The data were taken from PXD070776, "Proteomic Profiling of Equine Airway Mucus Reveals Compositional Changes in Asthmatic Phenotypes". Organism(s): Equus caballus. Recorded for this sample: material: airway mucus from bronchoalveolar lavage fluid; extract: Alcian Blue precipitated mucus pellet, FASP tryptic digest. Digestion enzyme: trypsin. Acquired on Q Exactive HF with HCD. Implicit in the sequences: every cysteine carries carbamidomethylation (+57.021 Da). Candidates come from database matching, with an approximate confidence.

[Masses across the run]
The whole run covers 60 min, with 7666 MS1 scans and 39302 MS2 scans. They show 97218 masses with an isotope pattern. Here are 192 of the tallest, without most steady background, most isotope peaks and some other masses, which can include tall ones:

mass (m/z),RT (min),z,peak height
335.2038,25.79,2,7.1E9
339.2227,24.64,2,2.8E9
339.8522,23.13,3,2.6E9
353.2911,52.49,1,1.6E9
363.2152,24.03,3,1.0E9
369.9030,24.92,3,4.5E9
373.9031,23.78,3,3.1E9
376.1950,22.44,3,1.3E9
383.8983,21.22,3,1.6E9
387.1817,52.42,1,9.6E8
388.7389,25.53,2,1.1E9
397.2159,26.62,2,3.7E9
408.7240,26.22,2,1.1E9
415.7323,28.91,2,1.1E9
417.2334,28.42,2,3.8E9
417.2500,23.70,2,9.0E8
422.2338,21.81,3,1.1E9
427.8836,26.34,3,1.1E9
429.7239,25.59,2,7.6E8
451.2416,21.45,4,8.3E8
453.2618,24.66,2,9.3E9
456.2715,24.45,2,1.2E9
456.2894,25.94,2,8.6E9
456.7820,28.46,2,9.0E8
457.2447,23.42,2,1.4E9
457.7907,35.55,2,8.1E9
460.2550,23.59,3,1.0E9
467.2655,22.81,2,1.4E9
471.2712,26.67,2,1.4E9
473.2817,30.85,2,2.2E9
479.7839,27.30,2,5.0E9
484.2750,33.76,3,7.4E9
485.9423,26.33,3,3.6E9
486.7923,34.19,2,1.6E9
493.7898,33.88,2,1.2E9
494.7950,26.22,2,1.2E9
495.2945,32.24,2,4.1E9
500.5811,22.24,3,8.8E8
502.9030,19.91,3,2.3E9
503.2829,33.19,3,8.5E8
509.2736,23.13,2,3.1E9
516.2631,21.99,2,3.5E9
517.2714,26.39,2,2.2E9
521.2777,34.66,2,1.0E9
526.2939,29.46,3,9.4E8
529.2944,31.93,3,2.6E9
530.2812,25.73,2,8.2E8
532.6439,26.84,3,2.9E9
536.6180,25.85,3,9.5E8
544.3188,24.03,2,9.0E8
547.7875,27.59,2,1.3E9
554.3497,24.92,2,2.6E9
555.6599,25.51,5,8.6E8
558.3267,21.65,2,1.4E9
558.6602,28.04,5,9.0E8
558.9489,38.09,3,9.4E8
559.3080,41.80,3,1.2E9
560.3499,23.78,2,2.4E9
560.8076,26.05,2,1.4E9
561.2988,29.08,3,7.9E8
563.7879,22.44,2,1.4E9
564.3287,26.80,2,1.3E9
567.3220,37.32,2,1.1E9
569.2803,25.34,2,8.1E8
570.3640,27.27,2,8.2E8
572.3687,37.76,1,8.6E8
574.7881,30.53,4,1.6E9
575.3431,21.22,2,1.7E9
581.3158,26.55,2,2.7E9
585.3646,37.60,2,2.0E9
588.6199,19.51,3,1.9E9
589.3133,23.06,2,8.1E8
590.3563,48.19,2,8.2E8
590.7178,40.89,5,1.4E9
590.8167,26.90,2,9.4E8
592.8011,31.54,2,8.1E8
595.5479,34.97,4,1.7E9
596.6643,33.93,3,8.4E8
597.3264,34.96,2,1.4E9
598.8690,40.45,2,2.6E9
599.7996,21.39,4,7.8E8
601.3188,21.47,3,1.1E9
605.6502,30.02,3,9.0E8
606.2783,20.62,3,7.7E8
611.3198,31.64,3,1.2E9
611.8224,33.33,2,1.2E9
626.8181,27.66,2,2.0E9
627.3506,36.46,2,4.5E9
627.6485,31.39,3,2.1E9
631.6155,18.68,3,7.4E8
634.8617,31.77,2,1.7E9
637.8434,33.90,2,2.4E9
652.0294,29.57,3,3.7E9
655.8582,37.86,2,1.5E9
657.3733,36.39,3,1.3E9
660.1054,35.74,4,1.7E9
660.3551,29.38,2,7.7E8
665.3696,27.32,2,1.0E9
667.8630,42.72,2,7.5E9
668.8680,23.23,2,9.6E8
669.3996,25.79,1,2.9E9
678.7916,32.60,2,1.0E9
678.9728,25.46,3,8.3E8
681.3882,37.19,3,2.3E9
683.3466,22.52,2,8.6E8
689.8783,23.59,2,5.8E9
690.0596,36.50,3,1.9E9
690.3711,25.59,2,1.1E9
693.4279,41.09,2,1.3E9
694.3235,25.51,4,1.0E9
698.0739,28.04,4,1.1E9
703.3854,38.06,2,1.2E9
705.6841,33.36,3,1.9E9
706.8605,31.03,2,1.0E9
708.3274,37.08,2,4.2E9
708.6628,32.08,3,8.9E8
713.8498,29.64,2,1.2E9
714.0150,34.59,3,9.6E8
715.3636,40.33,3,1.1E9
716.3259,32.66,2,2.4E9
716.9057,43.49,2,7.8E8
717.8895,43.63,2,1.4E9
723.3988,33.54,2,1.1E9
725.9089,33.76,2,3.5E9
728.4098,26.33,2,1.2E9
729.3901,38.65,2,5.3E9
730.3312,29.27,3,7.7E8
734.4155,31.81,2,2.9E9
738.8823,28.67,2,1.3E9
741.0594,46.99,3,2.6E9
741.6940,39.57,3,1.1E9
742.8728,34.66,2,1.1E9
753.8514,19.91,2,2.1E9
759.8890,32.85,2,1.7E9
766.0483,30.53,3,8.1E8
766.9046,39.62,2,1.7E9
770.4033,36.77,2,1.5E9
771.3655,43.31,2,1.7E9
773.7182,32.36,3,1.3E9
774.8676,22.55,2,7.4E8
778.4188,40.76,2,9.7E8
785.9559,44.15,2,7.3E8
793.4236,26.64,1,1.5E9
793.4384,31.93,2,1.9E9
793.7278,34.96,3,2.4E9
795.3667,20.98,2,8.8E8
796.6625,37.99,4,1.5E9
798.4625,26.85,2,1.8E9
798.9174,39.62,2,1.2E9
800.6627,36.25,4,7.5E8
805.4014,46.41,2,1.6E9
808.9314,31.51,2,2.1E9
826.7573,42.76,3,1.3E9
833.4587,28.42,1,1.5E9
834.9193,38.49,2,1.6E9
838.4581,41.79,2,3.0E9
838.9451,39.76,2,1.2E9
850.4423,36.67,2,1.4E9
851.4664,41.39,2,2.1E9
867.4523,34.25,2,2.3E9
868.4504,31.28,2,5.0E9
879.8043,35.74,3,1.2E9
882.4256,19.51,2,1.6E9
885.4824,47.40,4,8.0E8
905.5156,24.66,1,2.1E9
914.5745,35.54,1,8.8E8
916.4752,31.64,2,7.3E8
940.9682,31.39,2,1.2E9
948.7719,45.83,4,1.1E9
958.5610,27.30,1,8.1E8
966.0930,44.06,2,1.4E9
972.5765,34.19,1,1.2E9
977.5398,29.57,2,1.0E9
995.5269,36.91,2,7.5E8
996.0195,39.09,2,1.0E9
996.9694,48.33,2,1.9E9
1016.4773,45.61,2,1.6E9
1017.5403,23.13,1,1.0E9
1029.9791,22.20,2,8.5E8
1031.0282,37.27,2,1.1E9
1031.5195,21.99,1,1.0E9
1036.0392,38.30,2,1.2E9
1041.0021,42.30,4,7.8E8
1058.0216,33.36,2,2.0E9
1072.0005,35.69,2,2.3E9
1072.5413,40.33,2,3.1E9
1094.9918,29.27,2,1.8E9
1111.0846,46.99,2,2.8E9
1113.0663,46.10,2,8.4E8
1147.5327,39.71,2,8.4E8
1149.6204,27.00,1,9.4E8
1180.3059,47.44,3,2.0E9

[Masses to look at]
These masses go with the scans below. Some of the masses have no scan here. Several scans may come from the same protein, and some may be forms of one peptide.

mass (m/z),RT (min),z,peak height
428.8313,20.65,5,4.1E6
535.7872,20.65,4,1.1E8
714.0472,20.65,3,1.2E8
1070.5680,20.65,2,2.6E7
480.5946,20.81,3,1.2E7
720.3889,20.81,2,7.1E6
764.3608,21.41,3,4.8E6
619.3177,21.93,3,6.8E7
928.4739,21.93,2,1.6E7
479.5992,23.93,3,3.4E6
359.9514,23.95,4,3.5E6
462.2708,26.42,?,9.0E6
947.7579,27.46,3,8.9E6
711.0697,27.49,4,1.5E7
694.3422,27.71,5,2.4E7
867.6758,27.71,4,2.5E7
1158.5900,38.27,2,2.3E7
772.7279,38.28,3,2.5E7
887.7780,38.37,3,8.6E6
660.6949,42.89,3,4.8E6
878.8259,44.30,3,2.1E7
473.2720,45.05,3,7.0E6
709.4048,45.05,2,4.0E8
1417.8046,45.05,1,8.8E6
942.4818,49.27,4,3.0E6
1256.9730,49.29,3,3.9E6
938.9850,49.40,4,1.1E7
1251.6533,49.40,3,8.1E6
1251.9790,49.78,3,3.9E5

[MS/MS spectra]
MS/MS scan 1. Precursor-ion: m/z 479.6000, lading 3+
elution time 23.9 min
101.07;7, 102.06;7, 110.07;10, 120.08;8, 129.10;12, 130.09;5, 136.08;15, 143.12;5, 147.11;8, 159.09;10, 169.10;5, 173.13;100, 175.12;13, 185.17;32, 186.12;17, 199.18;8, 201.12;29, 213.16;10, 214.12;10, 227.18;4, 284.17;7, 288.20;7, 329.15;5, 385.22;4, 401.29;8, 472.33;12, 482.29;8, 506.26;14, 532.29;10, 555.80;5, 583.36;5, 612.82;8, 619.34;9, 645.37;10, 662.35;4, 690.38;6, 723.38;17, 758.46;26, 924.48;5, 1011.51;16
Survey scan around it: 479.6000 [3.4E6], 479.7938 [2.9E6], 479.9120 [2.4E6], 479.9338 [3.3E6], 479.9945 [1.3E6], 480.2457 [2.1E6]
Annotated peaks: [(175.12, "y_1"), (482.29, "y_4"), (690.38, "y_6"), (924.48, "y_8"), (1011.51, "y_9"), (506.26, "y_9^2+"), (555.80, "y_10^2+"), (612.82, "y_11^2+"), (662.35, "y_12^2+"), (213.16, "b_2"), (185.17, "a_2"), (110.07, "imm. H"), (120.08, "imm. F")]
Putative IDs:
#1 IVNVSSFAHHLGR (prob. 0.99)

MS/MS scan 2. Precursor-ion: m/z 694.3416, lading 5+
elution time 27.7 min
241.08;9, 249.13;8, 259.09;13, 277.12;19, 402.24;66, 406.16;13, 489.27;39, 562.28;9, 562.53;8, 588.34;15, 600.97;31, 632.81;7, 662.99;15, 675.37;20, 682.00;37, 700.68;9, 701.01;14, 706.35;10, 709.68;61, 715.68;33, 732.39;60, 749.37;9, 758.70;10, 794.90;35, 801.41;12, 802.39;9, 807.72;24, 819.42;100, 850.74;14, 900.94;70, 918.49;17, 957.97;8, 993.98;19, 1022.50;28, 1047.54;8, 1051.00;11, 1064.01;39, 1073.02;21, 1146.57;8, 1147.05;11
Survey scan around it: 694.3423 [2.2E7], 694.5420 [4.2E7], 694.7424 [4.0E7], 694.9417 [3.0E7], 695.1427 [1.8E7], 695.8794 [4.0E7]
Annotated peaks: [(402.24, "y_4"), (489.27, "y_5"), (588.34, "y_6"), (675.37, "y_7"), (732.39, "y_8"), (819.42, "y_9"), (918.49, "y_10"), (1047.54, "y_11"), (632.81, "b_12^2+"), (794.90, "b_15^2+"), (900.94, "b_17^2+"), (600.97, "b_17^3+"), (993.98, "b_18^2+"), (662.99, "b_18^3+"), (1022.50, "b_19^2+"), (682.00, "b_19^3+"), (1073.02, "b_20^2+"), (715.68, "b_20^3+"), (807.72, "b_22^3+"), (850.74, "b_23^3+"), (801.41, "y_9-H2O"), (802.39, "y_9-NH3"), (1064.01, "b_20-H2O^2+"), (241.08, "internal EE-H2O"), (249.13, "internal TF"), (259.09, "internal EE"), (277.12, "internal FE"), (406.16, "internal FEE")]
Putative IDs:
#1 VRPDSSGHGNTRPINPDWGTFEEVSGSVSPGTK (prob. 0.90)

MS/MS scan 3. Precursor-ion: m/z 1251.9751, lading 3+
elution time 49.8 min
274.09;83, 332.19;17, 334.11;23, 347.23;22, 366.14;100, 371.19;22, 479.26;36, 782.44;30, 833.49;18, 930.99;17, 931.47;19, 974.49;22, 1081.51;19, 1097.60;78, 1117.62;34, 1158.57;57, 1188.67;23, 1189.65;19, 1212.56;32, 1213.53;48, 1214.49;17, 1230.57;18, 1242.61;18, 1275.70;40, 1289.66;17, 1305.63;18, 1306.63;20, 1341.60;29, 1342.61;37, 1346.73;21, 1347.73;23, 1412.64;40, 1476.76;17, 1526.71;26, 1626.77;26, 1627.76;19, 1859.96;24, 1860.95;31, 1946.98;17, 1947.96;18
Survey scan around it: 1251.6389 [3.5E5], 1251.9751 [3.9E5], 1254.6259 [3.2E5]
Annotated peaks: [(347.23, "y_3"), (1081.51, "y_9"), (1212.56, "y_10"), (1341.60, "y_11"), (1412.64, "y_12"), (1626.77, "y_14"), (371.19, "b_3"), (782.44, "b_7"), (1342.61, "y_11 M+1")]
Putative IDs:
#1 LEQLQGIITATSANTELVLETLAEMDDLEDFLSK as its M+3 isotope (prob. 0.45)
#2 LEQLQGIITATSAN[+0.9840]TELVLETLAEMDDLEDFLSK as its M+2 isotope (prob. 0.15)
The extra dalton could be deamidation or an isotope peak.

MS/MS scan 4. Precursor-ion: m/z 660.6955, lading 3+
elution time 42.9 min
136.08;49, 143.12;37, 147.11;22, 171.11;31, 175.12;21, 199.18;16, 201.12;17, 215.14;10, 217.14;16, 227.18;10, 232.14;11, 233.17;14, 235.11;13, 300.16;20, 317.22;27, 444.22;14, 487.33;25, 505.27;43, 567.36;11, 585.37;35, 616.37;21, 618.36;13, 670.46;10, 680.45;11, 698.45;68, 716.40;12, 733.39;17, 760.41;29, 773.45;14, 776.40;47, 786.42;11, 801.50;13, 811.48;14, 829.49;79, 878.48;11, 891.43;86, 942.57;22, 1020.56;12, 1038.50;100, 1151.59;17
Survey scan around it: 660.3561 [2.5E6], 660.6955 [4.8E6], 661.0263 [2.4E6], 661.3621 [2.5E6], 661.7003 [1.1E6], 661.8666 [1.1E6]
Annotated peaks: [(147.11, "y_1"), (317.22, "y_3"), (487.33, "y_5"), (616.37, "y_6"), (776.40, "y_7"), (891.43, "y_8"), (1038.50, "y_9"), (1151.59, "y_10"), (585.37, "b_5"), (698.45, "b_6"), (829.49, "b_7"), (942.57, "b_8"), (567.36, "b_5-H2O"), (680.45, "b_6-H2O"), (811.48, "b_7-H2O"), (670.46, "a_6"), (801.50, "a_7"), (143.12, "internal GL-CO"), (171.11, "internal GL"), (199.18, "internal II-CO"), (215.14, "internal TI"), (227.18, "internal II"), (300.16, "internal EGL")]
Putative IDs:
#1 KIETIIMIFDCEGLGLK (prob. 0.99)

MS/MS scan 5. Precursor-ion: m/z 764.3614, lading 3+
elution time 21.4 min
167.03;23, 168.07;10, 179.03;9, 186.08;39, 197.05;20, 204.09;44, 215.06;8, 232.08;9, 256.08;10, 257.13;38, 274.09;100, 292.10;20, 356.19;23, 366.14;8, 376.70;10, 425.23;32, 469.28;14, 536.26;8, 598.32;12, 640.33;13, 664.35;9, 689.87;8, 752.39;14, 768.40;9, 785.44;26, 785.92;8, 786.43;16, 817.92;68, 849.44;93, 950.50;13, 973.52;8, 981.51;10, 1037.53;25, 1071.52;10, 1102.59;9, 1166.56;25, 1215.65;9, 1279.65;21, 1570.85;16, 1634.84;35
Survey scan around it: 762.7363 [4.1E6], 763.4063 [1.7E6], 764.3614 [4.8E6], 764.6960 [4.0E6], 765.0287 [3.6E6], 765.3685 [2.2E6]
Annotated peaks: [(752.39, "y_6"), (376.70, "y_6^2+"), (849.44, "y_7"), (425.23, "y_7^2+"), (950.50, "y_8"), (1037.53, "y_9"), (1166.56, "y_10"), (1279.65, "y_11"), (640.33, "y_11^2+"), (689.87, "y_12^2+"), (257.13, "b_3"), (356.19, "b_4"), (469.28, "b_5"), (598.32, "b_6"), (785.44, "y_7-CH4SO"), (973.52, "y_9-CH4SO"), (1215.65, "y_11-CH4SO"), (768.40, "b_8-H2O"), (168.07, "oxonium HexNAc-2H2O"), (186.08, "oxonium HexNAc-H2O"), (204.09, "oxonium HexNAc"), (274.09, "oxonium NeuAc-H2O"), (292.10, "oxonium NeuAc"), (366.14, "oxonium HexHexNAc"), (817.92, "Y0^2+"), (1634.84, "Y0")]
Putative IDs:
#1 GAQVLESTPPPHVM[+15.9949]R, carrying O-linked sugar of composition HexNAc1Hex1NeuAc1 (+656.228 Da) at an undetermined site (prob. 0.90)

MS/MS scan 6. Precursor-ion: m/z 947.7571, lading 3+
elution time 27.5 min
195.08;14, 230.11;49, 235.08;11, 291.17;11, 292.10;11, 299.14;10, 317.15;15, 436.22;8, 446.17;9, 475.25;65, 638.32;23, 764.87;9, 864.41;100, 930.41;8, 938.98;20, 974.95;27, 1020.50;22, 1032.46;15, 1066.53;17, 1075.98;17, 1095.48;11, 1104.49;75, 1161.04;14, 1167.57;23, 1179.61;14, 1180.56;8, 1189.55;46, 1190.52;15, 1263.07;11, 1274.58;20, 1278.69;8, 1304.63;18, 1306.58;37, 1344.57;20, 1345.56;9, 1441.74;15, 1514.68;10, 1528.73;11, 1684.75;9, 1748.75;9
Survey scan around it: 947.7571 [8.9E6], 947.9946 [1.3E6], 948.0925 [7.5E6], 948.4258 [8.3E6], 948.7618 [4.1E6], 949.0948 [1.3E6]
Annotated peaks: [(291.17, "y_3"), (475.25, "y_5"), (638.32, "y_6"), (864.41, "y_8"), (1020.50, "y_10"), (1167.57, "y_11"), (1304.63, "y_12"), (1528.73, "y_14"), (764.87, "y_14^2+"), (974.95, "y_18^2+"), (1032.46, "y_19^2+"), (1075.98, "y_20^2+"), (1104.49, "y_21^2+"), (1161.04, "y_22^2+"), (1189.55, "y_23^2+"), (1263.07, "y_24^2+"), (1306.58, "y_25^2+"), (230.11, "b_2"), (317.15, "b_3"), (1095.48, "y_21-H2O^2+"), (1274.58, "y_25-CH4SO^2+"), (299.14, "b_3-H2O"), (446.17, "b_4-H2O"), (235.08, "internal SM[+15.9949]"), (292.10, "internal SM[+15.9949]G")]
Putative IDs:
#1 TQSM[+15.9949]GLGSDGFTDSHHFGVPEYPSSGK (prob. 0.99)

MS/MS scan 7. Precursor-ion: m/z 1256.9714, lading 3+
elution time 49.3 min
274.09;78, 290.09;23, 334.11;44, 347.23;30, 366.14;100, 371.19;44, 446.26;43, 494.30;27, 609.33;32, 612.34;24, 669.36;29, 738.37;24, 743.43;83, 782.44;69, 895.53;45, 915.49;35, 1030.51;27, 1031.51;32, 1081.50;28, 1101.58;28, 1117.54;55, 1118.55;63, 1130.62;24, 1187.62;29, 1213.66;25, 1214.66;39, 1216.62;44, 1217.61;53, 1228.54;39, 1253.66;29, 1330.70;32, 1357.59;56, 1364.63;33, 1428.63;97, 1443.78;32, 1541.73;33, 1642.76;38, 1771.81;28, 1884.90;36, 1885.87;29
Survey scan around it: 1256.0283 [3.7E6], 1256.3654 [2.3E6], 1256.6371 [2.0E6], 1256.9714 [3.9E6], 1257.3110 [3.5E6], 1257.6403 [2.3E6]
Annotated peaks: [(347.23, "y_3"), (494.30, "y_4"), (609.33, "y_5"), (738.37, "y_6"), (1081.50, "y_9"), (1228.54, "y_10"), (1357.59, "y_11"), (1428.63, "y_12"), (1541.73, "y_13"), (1642.76, "y_14"), (1771.81, "y_15"), (1884.90, "y_16"), (371.19, "b_3"), (612.34, "b_5"), (669.36, "b_6"), (782.44, "b_7"), (895.53, "b_8"), (1364.63, "y_12-CH4SO")]
Putative IDs:
#1 LEQLQGIITATSANTELVLETLAEM[+15.9949]DDLEDFLSK as its M+2 isotope (prob. 0.60)
#2 LEQLQGIITATSAN[+0.9840]TELVLETLAEM[+15.9949]DDLEDFLSK as its M+1 isotope (prob. 0.35)
The extra dalton could be deamidation or an isotope peak.

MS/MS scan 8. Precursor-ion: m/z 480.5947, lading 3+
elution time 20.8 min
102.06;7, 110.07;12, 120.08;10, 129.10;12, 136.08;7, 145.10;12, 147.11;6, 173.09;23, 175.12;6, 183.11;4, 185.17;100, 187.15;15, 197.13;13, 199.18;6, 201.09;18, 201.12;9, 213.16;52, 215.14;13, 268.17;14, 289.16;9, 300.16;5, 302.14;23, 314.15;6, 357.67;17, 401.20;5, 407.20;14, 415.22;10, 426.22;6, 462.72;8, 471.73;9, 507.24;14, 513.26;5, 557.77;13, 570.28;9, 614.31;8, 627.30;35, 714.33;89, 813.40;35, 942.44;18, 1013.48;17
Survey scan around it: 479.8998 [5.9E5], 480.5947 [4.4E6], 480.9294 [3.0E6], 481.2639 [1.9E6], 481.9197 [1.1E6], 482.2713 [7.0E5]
Annotated peaks: [(175.12, "y_1"), (289.16, "y_3"), (426.22, "y_4"), (513.26, "y_5"), (570.28, "y_6"), (627.30, "y_7"), (314.15, "y_7^2+"), (714.33, "y_8"), (357.67, "y_8^2+"), (813.40, "y_9"), (407.20, "y_9^2+"), (942.44, "y_10"), (471.73, "y_10^2+"), (1013.48, "y_11"), (507.24, "y_11^2+"), (557.77, "y_12^2+"), (614.31, "y_13^2+"), (213.16, "b_2"), (462.72, "y_10-H2O^2+"), (185.17, "a_2"), (145.10, "internal TA-CO"), (173.09, "internal TA"), (187.15, "internal LT-CO"), (197.13, "internal LT-H2O"), (201.09, "internal AE"), (215.14, "internal LT"), (300.16, "internal AEV"), (302.14, "internal TAE"), (401.20, "internal TAEV"), (415.22, "internal LTAE"), (102.06, "imm. E"), (110.07, "imm. H")]
Putative IDs:
#1 VILTAEVSGGSHGGR (prob. 0.99)

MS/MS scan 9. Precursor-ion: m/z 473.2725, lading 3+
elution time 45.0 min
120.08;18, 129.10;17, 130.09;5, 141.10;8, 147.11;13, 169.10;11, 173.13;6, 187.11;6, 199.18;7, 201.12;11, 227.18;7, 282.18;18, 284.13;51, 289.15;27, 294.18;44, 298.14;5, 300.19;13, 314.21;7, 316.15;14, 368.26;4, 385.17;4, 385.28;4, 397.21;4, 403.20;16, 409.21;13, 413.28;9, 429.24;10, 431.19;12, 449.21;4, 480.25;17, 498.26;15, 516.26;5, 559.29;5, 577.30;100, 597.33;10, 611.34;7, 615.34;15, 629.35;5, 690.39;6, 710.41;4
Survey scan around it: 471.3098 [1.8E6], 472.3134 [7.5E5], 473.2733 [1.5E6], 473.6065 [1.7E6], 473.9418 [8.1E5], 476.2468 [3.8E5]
Annotated peaks: [(147.11, "y_1"), (294.18, "y_2"), (409.21, "y_3"), (480.25, "y_4"), (577.30, "y_5"), (289.15, "y_5^2+"), (690.39, "y_6"), (187.11, "b_2"), (300.19, "b_3"), (413.28, "b_4"), (615.34, "b_6"), (129.10, "y_1-H2O"), (130.09, "y_1-NH3"), (559.29, "y_5-H2O"), (169.10, "b_2-H2O"), (282.18, "b_3-H2O"), (597.33, "b_6-H2O"), (710.41, "b_7-H2O"), (385.28, "a_4"), (173.13, "internal SL-CO"), (199.18, "internal LL-CO"), (201.12, "internal SL"), (227.18, "internal LL"), (284.13, "internal PAD"), (298.14, "internal LSD-H2O"), (314.21, "internal SLL"), (316.15, "internal LSD"), (397.21, "internal LPAD"), (429.24, "internal LLSD"), (431.19, "internal PADF"), (120.08, "imm. F")]
Putative IDs:
#1 VSLLSDLLPADFK (prob. 0.99)

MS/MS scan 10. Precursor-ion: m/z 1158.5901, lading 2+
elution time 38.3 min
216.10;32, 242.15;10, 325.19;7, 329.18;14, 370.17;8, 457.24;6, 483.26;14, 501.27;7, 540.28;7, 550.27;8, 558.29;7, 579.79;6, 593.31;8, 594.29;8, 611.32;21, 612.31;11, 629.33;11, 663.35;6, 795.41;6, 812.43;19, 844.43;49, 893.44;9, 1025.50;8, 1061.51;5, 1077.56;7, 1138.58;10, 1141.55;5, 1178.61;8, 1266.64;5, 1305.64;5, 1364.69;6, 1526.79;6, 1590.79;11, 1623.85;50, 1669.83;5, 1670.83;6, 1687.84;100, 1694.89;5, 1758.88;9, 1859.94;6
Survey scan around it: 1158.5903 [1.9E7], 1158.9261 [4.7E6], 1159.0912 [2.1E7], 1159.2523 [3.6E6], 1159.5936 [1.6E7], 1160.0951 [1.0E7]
Annotated peaks: [(550.27, "y_4"), (663.35, "y_5"), (893.44, "y_7"), (1077.56, "y_9"), (1178.61, "y_10"), (1364.69, "y_11"), (1590.79, "y_13"), (1687.84, "y_14"), (844.43, "y_14^2+"), (1758.88, "y_15"), (1859.94, "y_16"), (216.10, "b_2"), (329.18, "b_3"), (457.24, "b_4"), (558.29, "b_5"), (629.33, "b_6"), (1526.79, "y_13-CH4SO"), (1623.85, "y_14-CH4SO"), (1669.83, "y_14-H2O"), (1670.83, "y_14-NH3"), (812.43, "y_14-CH4SO^2+"), (1694.89, "y_15-CH4SO"), (540.28, "b_5-H2O"), (611.32, "b_6-H2O"), (612.31, "b_6-NH3"), (242.15, "internal QL")]
Putative IDs:
#1 SQLQTAPPEWTALTEIQQM[+15.9949]K (prob. 0.99)

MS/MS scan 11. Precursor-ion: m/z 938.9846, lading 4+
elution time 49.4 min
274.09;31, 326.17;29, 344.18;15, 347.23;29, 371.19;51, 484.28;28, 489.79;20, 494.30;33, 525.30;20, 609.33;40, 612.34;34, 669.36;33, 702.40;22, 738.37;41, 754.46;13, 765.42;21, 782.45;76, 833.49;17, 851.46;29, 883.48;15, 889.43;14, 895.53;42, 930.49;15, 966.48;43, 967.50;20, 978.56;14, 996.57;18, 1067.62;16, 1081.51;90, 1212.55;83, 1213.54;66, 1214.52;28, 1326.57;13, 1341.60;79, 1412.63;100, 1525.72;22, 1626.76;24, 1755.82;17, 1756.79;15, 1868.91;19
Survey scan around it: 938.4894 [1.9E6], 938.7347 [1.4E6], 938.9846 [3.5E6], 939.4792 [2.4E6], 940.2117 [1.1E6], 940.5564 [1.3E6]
Annotated peaks: [(347.23, "y_3"), (494.30, "y_4"), (609.33, "y_5"), (738.37, "y_6"), (851.46, "y_7"), (966.48, "y_8"), (1081.51, "y_9"), (1212.55, "y_10"), (1341.60, "y_11"), (1412.63, "y_12"), (1525.72, "y_13"), (1626.76, "y_14"), (1755.82, "y_15"), (1868.91, "y_16"), (371.19, "b_3"), (484.28, "b_4"), (612.34, "b_5"), (669.36, "b_6"), (782.45, "b_7"), (895.53, "b_8"), (996.57, "b_9"), (1067.62, "b_10"), (765.42, "b_7-NH3"), (978.56, "b_9-H2O"), (326.17, "internal TEL-H2O"), (344.18, "internal TEL")]
Putative IDs:
#1 LEQLQGIITATSANTELVLETLAEMDDLEDFLSK as its M+2 isotope (prob. 0.90)
#2 LEQLQGIITATSAN[+0.9840]TELVLETLAEMDDLEDFLSK as its M+1 isotope (prob. 0.05)
The extra dalton could be deamidation or an isotope peak.

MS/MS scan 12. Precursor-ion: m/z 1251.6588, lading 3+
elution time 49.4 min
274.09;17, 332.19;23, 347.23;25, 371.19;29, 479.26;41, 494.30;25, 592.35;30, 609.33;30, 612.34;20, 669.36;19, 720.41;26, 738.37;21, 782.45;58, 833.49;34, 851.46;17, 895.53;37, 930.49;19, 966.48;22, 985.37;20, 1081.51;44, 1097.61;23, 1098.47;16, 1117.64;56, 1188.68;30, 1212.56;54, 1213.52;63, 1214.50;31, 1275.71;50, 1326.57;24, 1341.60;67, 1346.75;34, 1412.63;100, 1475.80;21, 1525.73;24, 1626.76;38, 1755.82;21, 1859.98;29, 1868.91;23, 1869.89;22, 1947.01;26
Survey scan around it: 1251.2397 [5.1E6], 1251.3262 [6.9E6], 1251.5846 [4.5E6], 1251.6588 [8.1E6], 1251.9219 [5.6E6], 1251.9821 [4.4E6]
Annotated peaks: [(347.23, "y_3"), (494.30, "y_4"), (609.33, "y_5"), (738.37, "y_6"), (851.46, "y_7"), (966.48, "y_8"), (1081.51, "y_9"), (1212.56, "y_10"), (1341.60, "y_11"), (1412.63, "y_12"), (1525.73, "y_13"), (1626.76, "y_14"), (1755.82, "y_15"), (1868.91, "y_16"), (371.19, "b_3"), (612.34, "b_5"), (669.36, "b_6"), (782.45, "b_7"), (895.53, "b_8")]
Putative IDs:
#1 LEQLQGIITATSANTELVLETLAEMDDLEDFLSK as its M+2 isotope (prob. 0.80)
#2 LEQLQGIITATSAN[+0.9840]TELVLETLAEMDDLEDFLSK as its M+1 isotope (prob. 0.10)
The extra dalton could be deamidation or an isotope peak.

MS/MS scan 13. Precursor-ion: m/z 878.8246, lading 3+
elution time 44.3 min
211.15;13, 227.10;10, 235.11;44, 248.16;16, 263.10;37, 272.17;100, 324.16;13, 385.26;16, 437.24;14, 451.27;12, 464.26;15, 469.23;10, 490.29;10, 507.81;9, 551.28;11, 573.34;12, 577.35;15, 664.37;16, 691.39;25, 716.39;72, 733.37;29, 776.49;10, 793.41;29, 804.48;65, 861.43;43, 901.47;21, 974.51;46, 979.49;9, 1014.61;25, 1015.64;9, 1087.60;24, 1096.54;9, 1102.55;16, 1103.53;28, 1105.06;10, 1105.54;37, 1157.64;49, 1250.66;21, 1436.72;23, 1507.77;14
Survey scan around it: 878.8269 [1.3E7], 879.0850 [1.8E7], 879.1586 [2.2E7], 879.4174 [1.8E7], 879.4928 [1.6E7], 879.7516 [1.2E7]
Annotated peaks: [(272.17, "y_2"), (385.26, "y_3"), (573.34, "y_5"), (733.37, "y_6"), (861.43, "y_7"), (974.51, "y_8"), (1087.60, "y_9"), (1250.66, "y_10"), (1436.72, "y_12"), (1507.77, "y_13"), (464.26, "b_5"), (577.35, "b_6"), (691.39, "b_8"), (804.48, "b_9"), (451.27, "b_10^2+"), (1014.61, "b_11"), (507.81, "b_11^2+"), (211.15, "internal IP")]
Putative IDs:
#1 ALHAAIGGIPLLAGEYLLQCSTIPR (prob. 0.99)
Apparently also in the isolation window: DFYPPEINIEWQSNGQPELETK, 3+, precursor 878.76. Ions: y_2 248.16, b_2 263.10, y_4 490.29, y_6 716.39, y_8 901.47, y_10 1102.55

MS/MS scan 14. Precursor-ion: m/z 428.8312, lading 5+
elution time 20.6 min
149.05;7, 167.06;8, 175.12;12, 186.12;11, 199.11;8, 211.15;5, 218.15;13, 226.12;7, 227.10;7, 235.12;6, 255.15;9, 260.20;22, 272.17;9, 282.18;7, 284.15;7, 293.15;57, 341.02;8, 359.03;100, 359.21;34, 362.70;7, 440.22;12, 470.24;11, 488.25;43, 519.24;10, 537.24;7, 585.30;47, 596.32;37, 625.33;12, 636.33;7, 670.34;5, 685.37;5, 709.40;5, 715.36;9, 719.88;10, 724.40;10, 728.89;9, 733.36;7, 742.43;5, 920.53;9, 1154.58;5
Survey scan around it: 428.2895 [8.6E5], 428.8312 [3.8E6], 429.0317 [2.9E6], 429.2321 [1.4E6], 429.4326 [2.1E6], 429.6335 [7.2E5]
Annotated peaks: [(175.12, "y_1"), (272.17, "y_2"), (359.21, "y_3"), (488.25, "y_4"), (585.30, "y_5"), (293.15, "y_5^2+"), (724.40, "b_7"), (362.70, "b_7^2+"), (920.53, "b_9"), (685.37, "b_14^2+"), (728.89, "b_15^2+"), (255.15, "y_2-NH3"), (470.24, "y_4-H2O"), (284.15, "y_5-H2O^2+"), (719.88, "b_15-H2O^2+"), (186.12, "internal GK"), (199.11, "internal PE-CO"), (226.12, "internal PQ"), (227.10, "internal PE"), (235.12, "internal PH"), (440.22, "internal PQVD"), (537.24, "internal PHGTGS")]
Putative IDs:
#1 VGKPQVDPVPHGTGSVPESPR (prob. 0.90)

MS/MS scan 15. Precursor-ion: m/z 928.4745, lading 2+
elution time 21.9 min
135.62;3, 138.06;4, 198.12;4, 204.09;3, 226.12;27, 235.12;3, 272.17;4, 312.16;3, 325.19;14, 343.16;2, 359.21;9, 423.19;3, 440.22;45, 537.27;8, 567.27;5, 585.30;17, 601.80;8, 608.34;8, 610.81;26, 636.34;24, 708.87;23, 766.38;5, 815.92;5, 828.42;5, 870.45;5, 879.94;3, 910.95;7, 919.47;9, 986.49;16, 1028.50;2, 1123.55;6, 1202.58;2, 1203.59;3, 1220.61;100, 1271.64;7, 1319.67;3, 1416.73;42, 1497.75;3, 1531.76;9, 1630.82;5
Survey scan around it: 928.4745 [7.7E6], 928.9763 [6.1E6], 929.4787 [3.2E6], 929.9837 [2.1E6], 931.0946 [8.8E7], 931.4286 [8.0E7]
Against scan 14, the neutral mass is about 284.19 Da lighter. Recurring here: that scan's y_2, y_3 and y_5. Shifted by that mass: that scan's b_7 to 440.22 (b_4 here), b_9 to 636.34 (b_6 here).
Annotated peaks: [(272.17, "y_2"), (359.21, "y_3"), (585.30, "y_5"), (828.42, "y_8"), (986.49, "y_10"), (1123.55, "y_11"), (1220.61, "y_12"), (610.81, "y_12^2+"), (1319.67, "y_13"), (1416.73, "y_14"), (708.87, "y_14^2+"), (1531.76, "y_15"), (766.38, "y_15^2+"), (1630.82, "y_16"), (815.92, "y_16^2+"), (879.94, "y_17^2+"), (226.12, "b_2"), (325.19, "b_3"), (440.22, "b_4"), (537.27, "b_5"), (636.34, "b_6"), (870.45, "b_8"), (1271.64, "b_13"), (1497.75, "b_15"), (601.80, "y_12-H2O^2+"), (423.19, "b_4-NH3"), (198.12, "a_2"), (608.34, "a_6"), (919.47, "parent-H2O^2+"), (235.12, "internal PH"), (312.16, "internal VDP"), (343.16, "internal QVD")]
Putative IDs:
#1 PQVDPVPHGTGSVPESPR (prob. 0.99)

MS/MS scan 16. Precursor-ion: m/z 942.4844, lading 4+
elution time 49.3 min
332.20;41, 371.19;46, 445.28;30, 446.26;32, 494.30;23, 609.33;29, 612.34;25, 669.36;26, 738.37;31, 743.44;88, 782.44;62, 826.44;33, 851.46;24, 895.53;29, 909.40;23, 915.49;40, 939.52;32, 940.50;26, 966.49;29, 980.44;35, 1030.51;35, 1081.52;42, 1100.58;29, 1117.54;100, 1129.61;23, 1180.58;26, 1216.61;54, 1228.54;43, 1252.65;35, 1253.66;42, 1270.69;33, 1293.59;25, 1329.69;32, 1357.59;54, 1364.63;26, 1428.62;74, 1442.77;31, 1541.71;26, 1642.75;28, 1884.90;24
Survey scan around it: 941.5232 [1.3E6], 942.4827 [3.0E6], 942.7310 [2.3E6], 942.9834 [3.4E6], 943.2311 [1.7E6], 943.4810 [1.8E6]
Annotated peaks: [(494.30, "y_4"), (609.33, "y_5"), (738.37, "y_6"), (851.46, "y_7"), (966.49, "y_8"), (1081.52, "y_9"), (1228.54, "y_10"), (1357.59, "y_11"), (1428.62, "y_12"), (1541.71, "y_13"), (1642.75, "y_14"), (1884.90, "y_16"), (371.19, "b_3"), (612.34, "b_5"), (669.36, "b_6"), (782.44, "b_7"), (895.53, "b_8"), (1293.59, "y_11-CH4SO"), (1364.63, "y_12-CH4SO")]
Putative IDs:
#1 LEQLQGIITATSANTELVLETLAEM[+15.9949]DDLEDFLSK (prob. 0.99)

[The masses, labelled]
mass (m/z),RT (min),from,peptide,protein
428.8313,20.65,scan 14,VGKPQVDPVPHGTGSVPESPR,FGA
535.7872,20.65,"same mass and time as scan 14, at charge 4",VGKPQVDPVPHGTGSVPESPR,FGA
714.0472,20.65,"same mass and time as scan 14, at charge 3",VGKPQVDPVPHGTGSVPESPR,FGA
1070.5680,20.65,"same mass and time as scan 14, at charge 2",VGKPQVDPVPHGTGSVPESPR,FGA
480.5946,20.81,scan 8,VILTAEVSGGSHGGR,SORT1
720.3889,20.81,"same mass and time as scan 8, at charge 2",VILTAEVSGGSHGGR,SORT1
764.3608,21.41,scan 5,GAQVLESTPPPHVM[+15.9949]R with O-linked sugar of composition HexNAc1Hex1NeuAc1 (+656.228 Da) (unlocalised),ITIH2
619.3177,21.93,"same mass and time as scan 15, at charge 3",PQVDPVPHGTGSVPESPR,FGA
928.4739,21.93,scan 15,PQVDPVPHGTGSVPESPR,FGA
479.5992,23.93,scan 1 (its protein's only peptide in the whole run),IVNVSSFAHHLGR,RDH11 (rests on one peptide)
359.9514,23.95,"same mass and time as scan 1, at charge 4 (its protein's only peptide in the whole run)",IVNVSSFAHHLGR,RDH11 (rests on one peptide)
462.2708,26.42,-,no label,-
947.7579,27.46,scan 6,TQSM[+15.9949]GLGSDGFTDSHHFGVPEYPSSGK,FGA
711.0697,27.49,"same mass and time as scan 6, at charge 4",TQSM[+15.9949]GLGSDGFTDSHHFGVPEYPSSGK,FGA
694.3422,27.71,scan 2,VRPDSSGHGNTRPINPDWGTFEEVSGSVSPGTK,FGA
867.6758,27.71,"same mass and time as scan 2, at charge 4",VRPDSSGHGNTRPINPDWGTFEEVSGSVSPGTK,FGA
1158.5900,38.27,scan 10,SQLQTAPPEWTALTEIQQM[+15.9949]K,FGA
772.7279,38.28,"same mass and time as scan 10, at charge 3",SQLQTAPPEWTALTEIQQM[+15.9949]K,FGA
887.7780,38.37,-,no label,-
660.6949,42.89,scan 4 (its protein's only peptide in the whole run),KIETIIMIFDCEGLGLK,SEC14L3 (rests on one peptide)
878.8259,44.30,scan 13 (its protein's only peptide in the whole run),ALHAAIGGIPLLAGEYLLQCSTIPR,NAPSA (rests on one peptide)
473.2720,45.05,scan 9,VSLLSDLLPADFK,FGA
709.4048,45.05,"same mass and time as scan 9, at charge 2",VSLLSDLLPADFK,FGA
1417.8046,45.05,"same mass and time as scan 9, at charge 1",VSLLSDLLPADFK,FGA
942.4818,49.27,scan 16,LEQLQGIITATSANTELVLETLAEM[+15.9949]DDLEDFLSK,ITIH2
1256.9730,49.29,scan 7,LEQLQGIITATSANTELVLETLAEM[+15.9949]DDLEDFLSK as its M+2 isotope (uncertain),ITIH2
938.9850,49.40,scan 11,LEQLQGIITATSANTELVLETLAEMDDLEDFLSK as its M+2 isotope,ITIH2
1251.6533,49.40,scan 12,LEQLQGIITATSANTELVLETLAEMDDLEDFLSK as its M+2 isotope (uncertain),ITIH2
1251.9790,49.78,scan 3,LEQLQGIITATSANTELVLETLAEMDDLEDFLSK as its M+3 isotope (only a guess),"ITIH2, if the peptide is right"

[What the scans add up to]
- Scans 2, 6, 9, 10, 14 and 15: 6 peptides of Fibrinogen alpha chain (FGA, A0A3Q2HTG2). These scans cover residues 223-255, 264-284, 499-531 and 636-662 of its 733 residues.
- Scans 5, 7, 11, 12 and 16: 2 peptides of Inter-alpha-trypsin inhibitor heavy chain 2 (ITIH2, F7DAF6). These scans cover residues 538-571 and 684-698 of its 946 residues. Scan 3 may belong here too.